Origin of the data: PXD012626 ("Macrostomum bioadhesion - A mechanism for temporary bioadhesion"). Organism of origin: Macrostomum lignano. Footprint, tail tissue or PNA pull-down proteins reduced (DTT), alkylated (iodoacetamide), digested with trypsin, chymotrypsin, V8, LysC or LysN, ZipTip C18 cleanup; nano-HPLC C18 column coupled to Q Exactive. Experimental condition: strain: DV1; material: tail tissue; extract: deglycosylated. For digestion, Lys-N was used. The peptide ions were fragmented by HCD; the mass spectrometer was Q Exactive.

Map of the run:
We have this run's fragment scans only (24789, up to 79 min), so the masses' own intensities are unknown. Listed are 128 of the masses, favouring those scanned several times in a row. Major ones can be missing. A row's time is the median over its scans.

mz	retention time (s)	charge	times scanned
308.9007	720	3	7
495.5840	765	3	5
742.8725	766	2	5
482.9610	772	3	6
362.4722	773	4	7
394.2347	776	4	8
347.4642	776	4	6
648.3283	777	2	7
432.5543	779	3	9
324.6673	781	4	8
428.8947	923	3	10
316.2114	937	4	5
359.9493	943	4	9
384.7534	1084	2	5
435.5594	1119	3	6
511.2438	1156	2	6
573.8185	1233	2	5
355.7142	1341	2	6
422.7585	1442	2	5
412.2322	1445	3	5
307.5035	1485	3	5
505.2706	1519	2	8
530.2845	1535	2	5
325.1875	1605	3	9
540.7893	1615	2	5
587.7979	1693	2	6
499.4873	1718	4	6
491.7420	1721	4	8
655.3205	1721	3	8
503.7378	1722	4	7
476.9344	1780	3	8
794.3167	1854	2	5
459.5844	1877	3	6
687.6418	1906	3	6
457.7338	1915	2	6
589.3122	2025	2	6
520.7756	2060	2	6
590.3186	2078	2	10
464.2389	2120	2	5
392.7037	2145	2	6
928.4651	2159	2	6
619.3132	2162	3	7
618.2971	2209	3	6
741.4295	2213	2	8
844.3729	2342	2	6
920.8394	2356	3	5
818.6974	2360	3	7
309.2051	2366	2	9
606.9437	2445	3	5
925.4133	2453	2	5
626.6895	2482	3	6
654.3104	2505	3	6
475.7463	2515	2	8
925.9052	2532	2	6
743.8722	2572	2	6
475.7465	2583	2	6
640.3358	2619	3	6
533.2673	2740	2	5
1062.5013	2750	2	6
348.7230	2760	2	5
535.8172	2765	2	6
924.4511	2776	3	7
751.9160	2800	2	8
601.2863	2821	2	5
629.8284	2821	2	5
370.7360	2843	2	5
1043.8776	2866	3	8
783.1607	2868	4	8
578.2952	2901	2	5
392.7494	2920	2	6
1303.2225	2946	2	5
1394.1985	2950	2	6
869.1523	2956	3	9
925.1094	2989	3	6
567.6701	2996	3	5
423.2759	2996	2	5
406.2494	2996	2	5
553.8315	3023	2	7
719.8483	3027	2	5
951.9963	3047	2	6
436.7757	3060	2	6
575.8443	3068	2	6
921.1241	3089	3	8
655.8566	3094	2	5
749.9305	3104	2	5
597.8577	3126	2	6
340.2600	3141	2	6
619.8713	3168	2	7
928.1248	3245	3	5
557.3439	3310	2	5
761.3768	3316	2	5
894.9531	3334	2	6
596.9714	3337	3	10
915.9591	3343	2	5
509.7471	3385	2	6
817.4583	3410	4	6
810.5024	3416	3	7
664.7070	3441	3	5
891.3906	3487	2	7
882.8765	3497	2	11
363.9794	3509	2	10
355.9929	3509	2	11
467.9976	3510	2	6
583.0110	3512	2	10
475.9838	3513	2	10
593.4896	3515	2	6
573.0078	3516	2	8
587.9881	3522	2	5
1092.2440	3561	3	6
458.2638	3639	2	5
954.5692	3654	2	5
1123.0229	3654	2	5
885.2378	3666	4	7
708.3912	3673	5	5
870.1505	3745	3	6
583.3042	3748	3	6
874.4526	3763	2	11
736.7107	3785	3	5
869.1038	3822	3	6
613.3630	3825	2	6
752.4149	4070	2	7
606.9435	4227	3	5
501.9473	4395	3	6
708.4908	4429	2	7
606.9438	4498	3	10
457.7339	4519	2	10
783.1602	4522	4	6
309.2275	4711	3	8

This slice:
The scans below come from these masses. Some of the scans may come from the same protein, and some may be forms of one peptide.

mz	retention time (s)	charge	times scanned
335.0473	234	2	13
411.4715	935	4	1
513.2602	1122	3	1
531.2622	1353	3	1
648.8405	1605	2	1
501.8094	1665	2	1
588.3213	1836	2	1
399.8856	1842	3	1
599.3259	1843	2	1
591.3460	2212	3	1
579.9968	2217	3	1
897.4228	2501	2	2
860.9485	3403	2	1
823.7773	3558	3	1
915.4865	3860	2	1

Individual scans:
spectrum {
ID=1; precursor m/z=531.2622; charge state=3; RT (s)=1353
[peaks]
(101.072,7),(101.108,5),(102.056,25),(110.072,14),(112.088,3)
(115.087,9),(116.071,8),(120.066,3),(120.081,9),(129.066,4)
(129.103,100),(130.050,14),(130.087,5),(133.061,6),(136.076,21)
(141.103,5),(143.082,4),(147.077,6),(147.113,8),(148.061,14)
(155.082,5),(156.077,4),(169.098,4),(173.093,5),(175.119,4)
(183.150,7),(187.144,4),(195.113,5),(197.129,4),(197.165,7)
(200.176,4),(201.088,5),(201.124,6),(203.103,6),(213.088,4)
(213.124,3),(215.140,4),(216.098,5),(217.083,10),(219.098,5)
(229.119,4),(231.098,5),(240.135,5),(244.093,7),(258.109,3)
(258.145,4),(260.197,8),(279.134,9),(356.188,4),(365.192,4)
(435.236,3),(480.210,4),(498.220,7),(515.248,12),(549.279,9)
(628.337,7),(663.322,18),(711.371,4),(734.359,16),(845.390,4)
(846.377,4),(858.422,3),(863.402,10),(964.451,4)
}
Best candidate: KEEQITEANNRPY (confidence 0.99)
Annotation: {"y2": 279.13, "y3": 435.24, "y4": 549.28, "y5": 663.32, "y6": 734.36, "y7": 863.40, "y8": 964.45, "b2": 258.15, "b4": 515.25, "b5": 628.34, "b6^2": 365.19, "b7": 858.42, "y7-18": 845.39, "y7-17": 846.38, "b2-18": 240.14, "b4-17": 498.22, "b6-18": 711.37, "b6-18^2": 356.19, "a1": 101.11, "imm Q": 101.07, "imm E": 102.06, "imm R-17": 112.09, "imm Y": 136.08}

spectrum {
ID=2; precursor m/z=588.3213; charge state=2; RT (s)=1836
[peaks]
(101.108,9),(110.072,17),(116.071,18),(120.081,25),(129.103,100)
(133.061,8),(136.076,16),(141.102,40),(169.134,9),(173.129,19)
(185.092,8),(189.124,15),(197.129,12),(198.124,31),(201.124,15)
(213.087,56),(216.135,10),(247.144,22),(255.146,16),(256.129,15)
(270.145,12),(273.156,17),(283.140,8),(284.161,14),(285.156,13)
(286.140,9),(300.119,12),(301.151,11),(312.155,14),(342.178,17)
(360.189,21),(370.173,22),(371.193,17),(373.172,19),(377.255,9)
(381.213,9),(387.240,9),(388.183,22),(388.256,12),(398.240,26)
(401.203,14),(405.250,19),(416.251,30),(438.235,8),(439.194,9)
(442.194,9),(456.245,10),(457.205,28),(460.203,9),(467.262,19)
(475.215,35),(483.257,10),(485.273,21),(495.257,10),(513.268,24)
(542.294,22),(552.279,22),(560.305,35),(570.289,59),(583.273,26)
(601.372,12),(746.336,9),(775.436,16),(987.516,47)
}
Best candidate: KIYPVSSPDVA (confidence 0.85)
Annotation: {"y2": 189.12, "y4": 401.20, "b3": 405.25, "b5": 601.37, "b7": 775.44, "b9": 987.52, "y3-18": 286.14, "b3-18": 387.24, "b4-17": 485.27, "a1": 101.11, "a3": 377.26, "imm Y": 136.08}

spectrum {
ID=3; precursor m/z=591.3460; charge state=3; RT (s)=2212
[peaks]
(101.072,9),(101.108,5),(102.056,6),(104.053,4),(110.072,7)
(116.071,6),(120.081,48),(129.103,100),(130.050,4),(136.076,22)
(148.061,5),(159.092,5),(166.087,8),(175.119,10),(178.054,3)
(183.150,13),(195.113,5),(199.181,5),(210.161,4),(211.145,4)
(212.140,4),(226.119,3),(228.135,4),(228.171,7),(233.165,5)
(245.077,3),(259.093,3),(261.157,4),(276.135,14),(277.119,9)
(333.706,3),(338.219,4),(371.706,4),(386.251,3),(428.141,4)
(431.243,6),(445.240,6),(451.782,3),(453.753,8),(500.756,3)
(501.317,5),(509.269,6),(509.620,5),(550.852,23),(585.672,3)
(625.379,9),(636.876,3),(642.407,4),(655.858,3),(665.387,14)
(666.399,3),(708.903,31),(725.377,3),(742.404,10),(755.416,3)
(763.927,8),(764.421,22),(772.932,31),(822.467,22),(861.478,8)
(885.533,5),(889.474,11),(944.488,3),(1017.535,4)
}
Best candidate: KVQSGGDVVFIPRLTR (confidence 0.99)
Annotation: {"y1": 175.12, "y5": 642.41, "y7^2": 451.78, "y8^2": 501.32, "y9^2": 550.85, "y11^2": 636.88, "y12^2": 665.39, "y13^2": 708.90, "y14^2": 772.93, "y15^2": 822.47, "b2": 228.17, "b10": 1017.54, "b10^2": 509.27, "y5-17": 625.38, "y7-17": 885.53, "y14-18^2": 763.93, "y14-17^2": 764.42, "b2-18": 210.16, "b2-17": 211.15, "b3-18": 338.22, "b10-17^2": 500.76, "a1": 101.11, "precursor-17^3": 585.67, "internal VQ": 228.14, "imm Q": 101.07, "imm F": 120.08}

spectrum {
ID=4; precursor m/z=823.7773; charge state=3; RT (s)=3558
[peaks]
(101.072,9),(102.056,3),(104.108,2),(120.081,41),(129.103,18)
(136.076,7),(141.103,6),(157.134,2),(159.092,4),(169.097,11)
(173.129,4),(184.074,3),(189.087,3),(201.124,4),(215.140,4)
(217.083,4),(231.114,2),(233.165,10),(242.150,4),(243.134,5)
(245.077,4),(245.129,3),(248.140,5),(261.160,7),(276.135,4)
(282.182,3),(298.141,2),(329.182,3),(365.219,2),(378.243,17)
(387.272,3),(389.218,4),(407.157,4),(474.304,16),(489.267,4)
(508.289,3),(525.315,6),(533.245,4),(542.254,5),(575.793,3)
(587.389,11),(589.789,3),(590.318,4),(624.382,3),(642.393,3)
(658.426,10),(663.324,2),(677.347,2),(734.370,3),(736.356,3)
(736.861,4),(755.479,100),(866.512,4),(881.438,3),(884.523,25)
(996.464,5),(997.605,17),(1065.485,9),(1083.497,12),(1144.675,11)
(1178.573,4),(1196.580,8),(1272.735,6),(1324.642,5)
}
Best candidate: KTSTATSGFDSIQFLEPAISRVL isolated at M+1 (confidence 0.99)
Annotation: {"y3": 387.27, "y4": 474.30, "y5": 587.39, "y6": 658.43, "y7": 755.48, "y7^2": 378.24, "y8": 884.52, "y9": 997.61, "y10": 1144.68, "y11": 1272.74, "b5": 489.27, "b6": 590.32, "b7": 677.35, "b8": 734.37, "b9": 881.44, "b10": 996.46, "b11": 1083.50, "b11^2": 542.25, "b12": 1196.58, "b13": 1324.64, "b14^2": 736.36, "y8-18": 866.51, "b11-18": 1065.49, "b11-18^2": 533.25, "b12-18": 1178.57, "b12-18^2": 589.79, "internal PA-28": 141.10, "internal PA": 169.10, "internal SI-28": 173.13, "internal TS": 189.09, "internal SI": 201.12, "internal LE-28": 215.14, "internal FL-28": 233.17, "internal IQ": 242.15, "internal LE": 243.13, "internal QF-28": 248.14, "internal FL": 261.16, "internal QF": 276.14, "internal PAI": 282.18, "internal EPA": 298.14, "internal SIQ": 329.18, "internal IQF": 389.22, "internal SGFD": 407.16, "internal PAISR": 525.32, "internal PAISRV": 624.38, "imm Q": 101.07, "imm E": 102.06, "imm F": 120.08, "b14^2 M+1": 736.86}

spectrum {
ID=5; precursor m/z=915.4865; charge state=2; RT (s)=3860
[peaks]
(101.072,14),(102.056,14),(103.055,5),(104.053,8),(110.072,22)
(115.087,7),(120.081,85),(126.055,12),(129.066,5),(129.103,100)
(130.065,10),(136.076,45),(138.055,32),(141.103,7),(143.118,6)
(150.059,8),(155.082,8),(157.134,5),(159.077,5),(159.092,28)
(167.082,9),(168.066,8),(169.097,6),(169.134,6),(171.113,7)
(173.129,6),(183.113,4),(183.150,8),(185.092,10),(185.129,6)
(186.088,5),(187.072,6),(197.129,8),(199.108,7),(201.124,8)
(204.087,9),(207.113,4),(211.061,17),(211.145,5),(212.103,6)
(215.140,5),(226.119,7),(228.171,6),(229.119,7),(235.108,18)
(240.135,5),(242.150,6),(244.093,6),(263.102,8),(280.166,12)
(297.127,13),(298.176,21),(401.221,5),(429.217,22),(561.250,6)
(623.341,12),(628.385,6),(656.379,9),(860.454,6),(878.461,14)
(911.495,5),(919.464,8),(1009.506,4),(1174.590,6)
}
Best candidate: KVPSLMPTGPPSLLDFM (confidence 0.70)
Annotation: {"y1": 150.06, "y2": 297.13, "y8": 919.46, "y11": 1174.59, "b2": 228.17, "b6": 656.38, "b9": 911.50, "b2-17": 211.15, "a6": 628.39, "imm M": 104.05, "imm F": 120.08}

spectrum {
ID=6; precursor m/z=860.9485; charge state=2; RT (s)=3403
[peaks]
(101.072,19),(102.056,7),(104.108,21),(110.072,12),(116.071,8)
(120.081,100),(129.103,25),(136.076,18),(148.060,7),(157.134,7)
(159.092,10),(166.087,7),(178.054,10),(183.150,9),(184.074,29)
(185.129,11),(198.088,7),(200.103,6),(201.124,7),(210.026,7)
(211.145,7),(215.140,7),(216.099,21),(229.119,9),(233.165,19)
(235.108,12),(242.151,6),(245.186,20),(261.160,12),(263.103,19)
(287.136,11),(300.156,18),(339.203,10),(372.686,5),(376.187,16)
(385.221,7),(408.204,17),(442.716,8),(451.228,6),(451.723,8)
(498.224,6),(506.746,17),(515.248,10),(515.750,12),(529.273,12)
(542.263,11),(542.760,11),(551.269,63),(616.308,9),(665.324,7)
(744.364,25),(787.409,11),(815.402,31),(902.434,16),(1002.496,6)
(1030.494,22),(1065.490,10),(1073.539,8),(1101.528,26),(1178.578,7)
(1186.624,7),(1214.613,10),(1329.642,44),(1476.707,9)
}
Best candidate: RDLGSSQASQALDFLL (confidence 0.99)
Annotation: {"y2": 245.19, "b3": 385.22, "b5": 529.27, "b6": 616.31, "b7": 744.36, "b8": 815.40, "b8^2": 408.20, "b9": 902.43, "b9^2": 451.72, "b10": 1030.49, "b10^2": 515.75, "b11": 1101.53, "b11^2": 551.27, "b12": 1214.61, "b13": 1329.64, "b13^2": 665.32, "b14": 1476.71, "b9-18^2": 442.72, "b10-18^2": 506.75, "b11-18^2": 542.26, "b11-17^2": 542.76, "a8": 787.41, "a10": 1002.50, "a11": 1073.54, "a12": 1186.62, "internal AL-28": 157.13, "internal AL": 185.13, "internal SQ-18": 198.09, "internal QA": 200.10, "internal DL-28": 201.12, "internal SQ": 216.10, "internal DL": 229.12, "internal FL-28": 233.17, "internal DF-28": 235.11, "internal FL": 261.16, "internal DF": 263.10, "internal SQA": 287.14, "internal ALD": 300.16, "internal LDF": 376.19, "imm Q": 101.07, "imm F": 120.08}

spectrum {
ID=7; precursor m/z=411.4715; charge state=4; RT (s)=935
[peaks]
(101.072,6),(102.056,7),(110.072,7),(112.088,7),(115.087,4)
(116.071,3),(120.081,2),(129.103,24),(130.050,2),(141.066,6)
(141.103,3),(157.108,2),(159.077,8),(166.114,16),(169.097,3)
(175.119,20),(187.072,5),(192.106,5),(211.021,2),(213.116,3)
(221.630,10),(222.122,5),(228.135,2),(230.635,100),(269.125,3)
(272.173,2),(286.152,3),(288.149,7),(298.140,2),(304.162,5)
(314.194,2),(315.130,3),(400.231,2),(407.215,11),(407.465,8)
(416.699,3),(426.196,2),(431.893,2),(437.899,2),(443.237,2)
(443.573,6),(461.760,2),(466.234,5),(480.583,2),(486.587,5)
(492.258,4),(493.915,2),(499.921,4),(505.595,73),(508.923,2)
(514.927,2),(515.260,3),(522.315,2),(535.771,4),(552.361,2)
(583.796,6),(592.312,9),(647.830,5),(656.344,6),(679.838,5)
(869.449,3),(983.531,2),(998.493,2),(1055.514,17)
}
Best candidate: KGEQIRVQEDERR (confidence 0.99)
Annotation: {"y1": 175.12, "y2^2": 166.11, "y3^2": 230.64, "y4^2": 288.15, "y6^2": 416.70, "y7^2": 466.23, "y10^3": 443.57, "y11^3": 486.59, "y12^3": 505.60, "b10^2": 592.31, "y1-18": 157.11, "y2-17": 314.19, "y3-17": 443.24, "y3-18^2": 221.63, "y3-17^2": 222.12, "y8-17^2": 535.77, "y10-17^2": 656.34, "b2-17": 169.10, "b3-17": 298.14, "b4-17": 426.20, "b8-17^2": 461.76, "b10-17^2": 583.80, "b11-18^2": 647.83, "precursor-17^4": 407.22, "internal GE-28": 159.08, "internal GE": 187.07, "internal VQ": 228.14, "internal ER": 286.15, "internal GEQ": 315.13, "imm Q": 101.07, "imm E": 102.06, "imm R-17": 112.09, "precursor-17^4 M+1": 407.47}

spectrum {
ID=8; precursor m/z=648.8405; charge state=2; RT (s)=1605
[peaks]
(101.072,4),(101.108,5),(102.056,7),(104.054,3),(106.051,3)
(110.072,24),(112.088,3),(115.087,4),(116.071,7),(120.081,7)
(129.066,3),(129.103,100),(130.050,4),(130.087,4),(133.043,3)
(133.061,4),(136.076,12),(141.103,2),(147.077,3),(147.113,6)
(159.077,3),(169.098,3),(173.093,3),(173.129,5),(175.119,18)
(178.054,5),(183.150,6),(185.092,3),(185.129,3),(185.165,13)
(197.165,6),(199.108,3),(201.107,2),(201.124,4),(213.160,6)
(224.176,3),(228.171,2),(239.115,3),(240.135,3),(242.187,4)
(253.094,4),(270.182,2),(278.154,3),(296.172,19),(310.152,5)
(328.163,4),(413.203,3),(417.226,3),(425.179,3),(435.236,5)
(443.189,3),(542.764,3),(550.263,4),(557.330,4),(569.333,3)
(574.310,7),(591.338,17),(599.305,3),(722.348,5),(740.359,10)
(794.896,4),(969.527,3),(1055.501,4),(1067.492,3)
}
Best candidate: KITVDPSIDHTA (confidence 0.80)
Annotation: {"y3": 328.16, "y4": 443.19, "y7": 740.36, "y10": 1055.50, "b2": 242.19, "b5": 557.33, "b9": 969.53, "y2-18": 173.09, "y3-18": 310.15, "y4-18": 425.18, "y7-18": 722.35, "b2-18": 224.18, "a1": 101.11, "imm H": 110.07}

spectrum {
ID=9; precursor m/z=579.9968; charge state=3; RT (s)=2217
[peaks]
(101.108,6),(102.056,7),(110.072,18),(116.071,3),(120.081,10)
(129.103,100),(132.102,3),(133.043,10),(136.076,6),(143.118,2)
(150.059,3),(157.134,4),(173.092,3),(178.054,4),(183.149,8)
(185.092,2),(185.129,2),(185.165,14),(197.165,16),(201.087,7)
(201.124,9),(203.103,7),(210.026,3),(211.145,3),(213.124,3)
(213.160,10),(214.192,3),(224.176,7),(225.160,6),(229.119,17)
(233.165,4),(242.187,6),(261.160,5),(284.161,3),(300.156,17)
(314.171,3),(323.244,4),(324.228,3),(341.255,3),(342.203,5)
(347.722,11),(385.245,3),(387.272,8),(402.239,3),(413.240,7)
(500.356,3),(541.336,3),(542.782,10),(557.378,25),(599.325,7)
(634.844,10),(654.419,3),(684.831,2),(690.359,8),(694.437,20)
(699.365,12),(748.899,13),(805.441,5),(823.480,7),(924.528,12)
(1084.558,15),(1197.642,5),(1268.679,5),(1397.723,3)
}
Best candidate: KLVEALC(cam)TEHGIRLV (confidence 0.99)
Annotation: {"y3": 387.27, "y4": 500.36, "y5": 557.38, "y6": 694.44, "y6^2": 347.72, "y7": 823.48, "y8": 924.53, "y9": 1084.56, "y9^2": 542.78, "y10": 1197.64, "y10^2": 599.33, "y11": 1268.68, "y11^2": 634.84, "y12": 1397.72, "y12^2": 699.37, "y13^2": 748.90, "y14^2": 805.44, "b2": 242.19, "b3": 341.26, "b5": 541.34, "b6": 654.42, "y2-18": 213.16, "y12-18^2": 690.36, "b2-18": 224.18, "b2-17": 225.16, "b3-18": 323.24, "b3-17": 324.23, "a1": 101.11, "a2": 214.19, "internal AL-28": 157.13, "internal EA-28": 173.09, "internal AL": 185.13, "internal EA": 201.09, "internal VE-28": 201.12, "internal VE": 229.12, "internal VEA": 300.16, "internal EAL": 314.17, "internal LVE": 342.20, "internal LVEA": 413.24, "imm E": 102.06, "imm H": 110.07, "imm C(cam)": 133.04}

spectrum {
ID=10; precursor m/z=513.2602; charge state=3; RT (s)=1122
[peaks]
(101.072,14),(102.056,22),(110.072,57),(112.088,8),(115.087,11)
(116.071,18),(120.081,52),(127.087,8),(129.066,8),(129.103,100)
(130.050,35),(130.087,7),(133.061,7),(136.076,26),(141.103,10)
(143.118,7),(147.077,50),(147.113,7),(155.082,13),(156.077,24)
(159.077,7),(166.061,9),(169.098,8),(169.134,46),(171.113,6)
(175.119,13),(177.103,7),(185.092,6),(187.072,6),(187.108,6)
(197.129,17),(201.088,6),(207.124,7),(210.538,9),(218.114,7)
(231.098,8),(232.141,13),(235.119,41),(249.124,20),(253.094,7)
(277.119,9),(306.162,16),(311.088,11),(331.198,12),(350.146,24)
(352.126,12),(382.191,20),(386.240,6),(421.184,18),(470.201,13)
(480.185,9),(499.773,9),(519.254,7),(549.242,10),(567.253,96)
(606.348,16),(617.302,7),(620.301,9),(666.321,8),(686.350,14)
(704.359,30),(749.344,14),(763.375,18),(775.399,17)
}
Best candidate: KSVASSSGAPVPHDAQ (confidence 0.99)
Annotation: {"y1": 147.08, "y2": 218.11, "y4": 470.20, "y5": 567.25, "y6": 666.32, "y7": 763.38, "y7^2": 382.19, "b4": 386.24, "b8": 704.36, "b9": 775.40, "y1-18": 129.07, "y1-17": 130.05, "y2-17": 201.09, "y5-18": 549.24, "b8-18": 686.35, "internal PHD": 350.15, "internal PHDA": 421.18, "internal PVPHDA": 617.30, "imm Q": 101.07, "imm H": 110.07}

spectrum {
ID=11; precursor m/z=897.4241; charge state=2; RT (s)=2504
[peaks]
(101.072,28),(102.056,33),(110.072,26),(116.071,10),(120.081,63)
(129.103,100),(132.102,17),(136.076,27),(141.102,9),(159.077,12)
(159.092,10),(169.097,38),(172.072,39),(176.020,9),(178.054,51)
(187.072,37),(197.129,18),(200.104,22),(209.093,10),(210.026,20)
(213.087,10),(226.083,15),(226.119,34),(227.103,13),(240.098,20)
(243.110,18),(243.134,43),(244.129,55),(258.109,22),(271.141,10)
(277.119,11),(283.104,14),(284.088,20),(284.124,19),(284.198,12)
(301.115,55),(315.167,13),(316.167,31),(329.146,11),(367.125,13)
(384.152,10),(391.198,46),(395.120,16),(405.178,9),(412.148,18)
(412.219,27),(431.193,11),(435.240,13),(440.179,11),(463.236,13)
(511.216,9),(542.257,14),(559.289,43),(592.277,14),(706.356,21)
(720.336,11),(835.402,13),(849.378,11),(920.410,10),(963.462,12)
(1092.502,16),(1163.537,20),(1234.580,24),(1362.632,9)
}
Best candidate: KDPAFFEQEAAQNGEL (confidence 0.99)
Annotation: {"y1": 132.10, "b2": 244.13, "b4": 412.22, "b5": 559.29, "b6": 706.36, "b7": 835.40, "b8": 963.46, "b9": 1092.50, "b10": 1163.54, "b11": 1234.58, "b12": 1362.63, "y2-18": 243.13, "b2-18": 226.12, "b2-17": 227.10, "b5-17": 542.26, "internal AAQ": 271.14, "internal NGE-18": 283.10, "internal DPA": 284.12, "internal NGE": 301.12, "internal PAF": 316.17, "internal QEA": 329.15, "internal FEQ": 405.18, "internal DPAF": 431.19, "internal PAFF": 463.24, "internal PAFFE": 592.28, "internal PAFFEQ": 720.34, "imm Q": 101.07, "imm E": 102.06, "imm F": 120.08}

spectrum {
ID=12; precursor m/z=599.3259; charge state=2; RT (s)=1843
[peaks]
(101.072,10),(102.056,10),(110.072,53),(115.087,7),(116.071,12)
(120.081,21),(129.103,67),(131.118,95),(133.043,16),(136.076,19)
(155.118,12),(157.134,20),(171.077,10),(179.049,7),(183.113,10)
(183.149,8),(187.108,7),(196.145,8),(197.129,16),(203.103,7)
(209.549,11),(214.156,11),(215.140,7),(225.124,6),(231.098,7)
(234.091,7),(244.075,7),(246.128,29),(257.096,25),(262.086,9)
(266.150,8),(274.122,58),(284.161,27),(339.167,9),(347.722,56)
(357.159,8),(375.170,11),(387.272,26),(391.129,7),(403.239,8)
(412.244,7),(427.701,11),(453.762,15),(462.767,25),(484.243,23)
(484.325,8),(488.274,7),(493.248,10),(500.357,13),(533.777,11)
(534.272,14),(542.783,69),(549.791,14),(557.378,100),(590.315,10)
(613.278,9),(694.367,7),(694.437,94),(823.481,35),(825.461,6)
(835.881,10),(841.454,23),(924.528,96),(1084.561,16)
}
Compared with scan 9, this peptide measures about 540.33 Da lighter. The peaks in common include scan 9's y4, y5, y6, y6^2, y7, y8, y9 and y9^2.
Best candidate: LC(cam)TEHGIRLV (confidence 0.99)
Annotation: {"y3": 387.27, "y4": 500.36, "y5": 557.38, "y6": 694.44, "y6^2": 347.72, "y7": 823.48, "y7^2": 412.24, "y8": 924.53, "y8^2": 462.77, "y9": 1084.56, "y9^2": 542.78, "b2": 274.12, "b3": 375.17, "b8^2": 484.24, "y7-18^2": 403.24, "y8-18^2": 453.76, "y9-18^2": 533.78, "y9-17^2": 534.27, "b3-18": 357.16, "a2": 246.13, "precursor-18^2": 590.32, "internal TE-28": 203.10, "internal TE": 231.10, "internal C(cam)T-28": 234.09, "internal C(cam)T-18": 244.08, "internal C(cam)T": 262.09, "internal C(cam)TE": 391.13, "imm E": 102.06, "imm H": 110.07, "imm C(cam)": 133.04}

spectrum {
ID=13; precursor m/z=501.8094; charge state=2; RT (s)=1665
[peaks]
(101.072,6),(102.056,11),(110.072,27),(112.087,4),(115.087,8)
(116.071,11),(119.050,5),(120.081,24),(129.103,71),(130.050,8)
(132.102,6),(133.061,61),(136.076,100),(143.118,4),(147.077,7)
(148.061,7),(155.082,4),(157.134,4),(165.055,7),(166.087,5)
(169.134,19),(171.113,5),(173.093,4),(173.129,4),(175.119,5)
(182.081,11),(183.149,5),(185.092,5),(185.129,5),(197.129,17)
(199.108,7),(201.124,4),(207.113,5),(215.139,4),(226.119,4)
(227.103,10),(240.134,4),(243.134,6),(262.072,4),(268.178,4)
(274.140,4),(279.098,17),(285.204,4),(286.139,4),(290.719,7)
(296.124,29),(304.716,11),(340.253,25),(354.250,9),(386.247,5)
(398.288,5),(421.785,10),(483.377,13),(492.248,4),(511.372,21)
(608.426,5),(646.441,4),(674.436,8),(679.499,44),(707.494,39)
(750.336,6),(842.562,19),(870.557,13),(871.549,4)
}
Best candidate: KRLIPVYN (confidence 0.99)
Annotation: {"y1": 133.06, "y2": 296.12, "y4": 492.25, "b2": 285.20, "b3": 398.29, "b4": 511.37, "b5": 608.43, "b5^2": 304.72, "b6": 707.49, "b6^2": 354.25, "b7": 870.56, "y2-17": 279.10, "b2-17": 268.18, "a4": 483.38, "a6": 679.50, "a7": 842.56, "imm R-17": 112.09, "imm Y": 136.08}

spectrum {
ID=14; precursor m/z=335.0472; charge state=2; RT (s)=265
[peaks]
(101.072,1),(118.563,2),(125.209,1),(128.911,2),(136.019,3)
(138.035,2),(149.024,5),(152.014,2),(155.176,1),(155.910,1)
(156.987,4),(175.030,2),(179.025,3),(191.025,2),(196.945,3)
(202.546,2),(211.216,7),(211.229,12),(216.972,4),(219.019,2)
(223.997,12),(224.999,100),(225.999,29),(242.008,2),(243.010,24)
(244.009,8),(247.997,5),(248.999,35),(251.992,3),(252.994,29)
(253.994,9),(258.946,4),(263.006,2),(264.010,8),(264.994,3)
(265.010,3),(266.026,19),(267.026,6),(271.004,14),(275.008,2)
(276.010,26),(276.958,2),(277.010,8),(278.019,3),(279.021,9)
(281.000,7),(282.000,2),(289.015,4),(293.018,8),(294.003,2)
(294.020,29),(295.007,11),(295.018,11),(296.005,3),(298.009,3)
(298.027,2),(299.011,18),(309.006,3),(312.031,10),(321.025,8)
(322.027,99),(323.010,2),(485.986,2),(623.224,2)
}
Best candidate: unidentified

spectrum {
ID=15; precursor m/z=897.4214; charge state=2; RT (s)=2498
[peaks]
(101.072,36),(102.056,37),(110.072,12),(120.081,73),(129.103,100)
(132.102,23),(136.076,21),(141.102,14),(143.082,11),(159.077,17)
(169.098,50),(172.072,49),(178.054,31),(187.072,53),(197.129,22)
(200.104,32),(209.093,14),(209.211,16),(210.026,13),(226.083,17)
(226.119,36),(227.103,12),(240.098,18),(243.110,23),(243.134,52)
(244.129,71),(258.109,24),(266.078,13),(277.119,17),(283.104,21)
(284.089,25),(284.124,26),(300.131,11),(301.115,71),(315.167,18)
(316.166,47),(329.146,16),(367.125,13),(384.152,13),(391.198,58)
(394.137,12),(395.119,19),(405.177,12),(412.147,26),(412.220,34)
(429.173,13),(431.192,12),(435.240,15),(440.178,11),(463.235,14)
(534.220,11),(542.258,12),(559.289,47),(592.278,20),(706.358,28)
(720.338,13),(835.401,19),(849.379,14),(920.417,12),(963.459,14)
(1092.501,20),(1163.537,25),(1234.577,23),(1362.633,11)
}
The same precursor as scan 11 and at about the same time. Recurring here: scan 11's b6, b7, b8, b9, b10, b11, b12 and y1.
Best candidate: KDPAFFEQEAAQNGEL (confidence 0.99)
Annotation: {"y1": 132.10, "b2": 244.13, "b4": 412.22, "b5": 559.29, "b6": 706.36, "b7": 835.40, "b8": 963.46, "b9": 1092.50, "b10": 1163.54, "b11": 1234.58, "b12": 1362.63, "y2-18": 243.13, "b2-18": 226.12, "b2-17": 227.10, "b5-17": 542.26, "internal NGE-18": 283.10, "internal DPA": 284.12, "internal QNG": 300.13, "internal NGE": 301.12, "internal PAF": 316.17, "internal QEA": 329.15, "internal FEQ": 405.18, "internal QNGE": 429.17, "internal DPAF": 431.19, "internal PAFF": 463.24, "internal FEQE": 534.22, "internal PAFFE": 592.28, "internal PAFFEQ": 720.34, "imm Q": 101.07, "imm E": 102.06, "imm F": 120.08}

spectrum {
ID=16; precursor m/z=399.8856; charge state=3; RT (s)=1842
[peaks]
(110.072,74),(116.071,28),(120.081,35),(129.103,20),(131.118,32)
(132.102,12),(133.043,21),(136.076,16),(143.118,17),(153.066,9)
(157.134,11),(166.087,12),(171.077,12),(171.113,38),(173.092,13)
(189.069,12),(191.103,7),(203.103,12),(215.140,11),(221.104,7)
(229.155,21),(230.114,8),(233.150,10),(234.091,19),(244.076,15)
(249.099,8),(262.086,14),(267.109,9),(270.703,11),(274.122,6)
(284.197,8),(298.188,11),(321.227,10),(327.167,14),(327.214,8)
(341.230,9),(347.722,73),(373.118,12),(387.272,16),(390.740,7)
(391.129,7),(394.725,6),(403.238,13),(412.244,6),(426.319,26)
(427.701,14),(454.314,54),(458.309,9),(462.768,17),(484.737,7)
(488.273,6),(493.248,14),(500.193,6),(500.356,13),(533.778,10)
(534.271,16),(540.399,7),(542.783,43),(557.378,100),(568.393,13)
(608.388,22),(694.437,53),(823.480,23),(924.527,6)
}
Same neutral mass as scan 12, at another charge and at about the same time. Recurring here: scan 12's y5, y6, y6^2, y7, y7^2, y8, y8^2 and y9^2.
Best candidate: LC(cam)TEHGIRLV (confidence 0.99)
Annotation: {"y3": 387.27, "y4": 500.36, "y5": 557.38, "y6": 694.44, "y6^2": 347.72, "y7": 823.48, "y7^2": 412.24, "y8": 924.53, "y8^2": 462.77, "y9^2": 542.78, "b2": 274.12, "y7-18^2": 403.24, "y9-18^2": 533.78, "y9-17^2": 534.27, "internal GIR": 327.21, "internal C(cam)TE-18": 373.12, "internal C(cam)TE": 391.13, "imm H": 110.07, "imm C(cam)": 133.04}

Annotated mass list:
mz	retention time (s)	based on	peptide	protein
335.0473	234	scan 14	no label	-
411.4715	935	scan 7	KGEQIRVQEDERR	Uncharacterized protein (A0A267E5W2)
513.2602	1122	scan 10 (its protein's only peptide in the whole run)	KSVASSSGAPVPHDAQ	NADH:ubiquinone oxidoreductase-like 20kDa subunit domain-containing protein (A0A267E2M6) (rests on one peptide)
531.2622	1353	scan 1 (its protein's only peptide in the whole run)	KEEQITEANNRPY	Cytochrome b-c1 complex subunit 7 (A0A267G9A2) (rests on one peptide)
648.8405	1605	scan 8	KITVDPSIDHTA (uncertain)	Uncharacterized protein (A0A267E5W2), if the peptide is right
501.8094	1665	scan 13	KRLIPVYN	Bravo_FIGEY domain-containing protein (A0A1I8FX41)
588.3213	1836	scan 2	KIYPVSSPDVA	Bravo_FIGEY domain-containing protein (A0A1I8FX41)
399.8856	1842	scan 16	LC(cam)TEHGIRLV	Uncharacterized protein (A0A267F9R6)
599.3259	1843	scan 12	LC(cam)TEHGIRLV	Uncharacterized protein (A0A267F9R6)
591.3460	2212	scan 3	KVQSGGDVVFIPRLTR	Bravo_FIGEY domain-containing protein (A0A1I8FX41)
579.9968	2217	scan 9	KLVEALC(cam)TEHGIRLV	Uncharacterized protein (A0A267F9R6)
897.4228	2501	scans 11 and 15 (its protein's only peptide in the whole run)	KDPAFFEQEAAQNGEL	Cytochrome b-c1 complex subunit 8 (A0A267DRC9) (rests on one peptide)
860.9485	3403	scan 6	RDLGSSQASQALDFLL	Uncharacterized protein (A0A267F9R6)
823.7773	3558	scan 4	KTSTATSGFDSIQFLEPAISRVL isolated at M+1	Bravo_FIGEY domain-containing protein (A0A1I8FX41)
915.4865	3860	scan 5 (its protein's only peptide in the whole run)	KVPSLMPTGPPSLLDFM (uncertain)	Uncharacterized protein (A0A267E942), if the peptide is right (rests on one peptide)

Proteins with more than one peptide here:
- Scans 2, 3, 4 and 13: 4 peptides of Bravo_FIGEY domain-containing protein (A0A1I8FX41). These scans cover residues 213-235, 599-614, 693-703 and 710-717 of its 925 residues.
- Scans 6, 9, 12 and 16: 3 peptides of Uncharacterized protein (BOX15_Mlig011213g1, A0A267F9R6). These scans cover residues 65-79 and 114-129 of its 134 residues.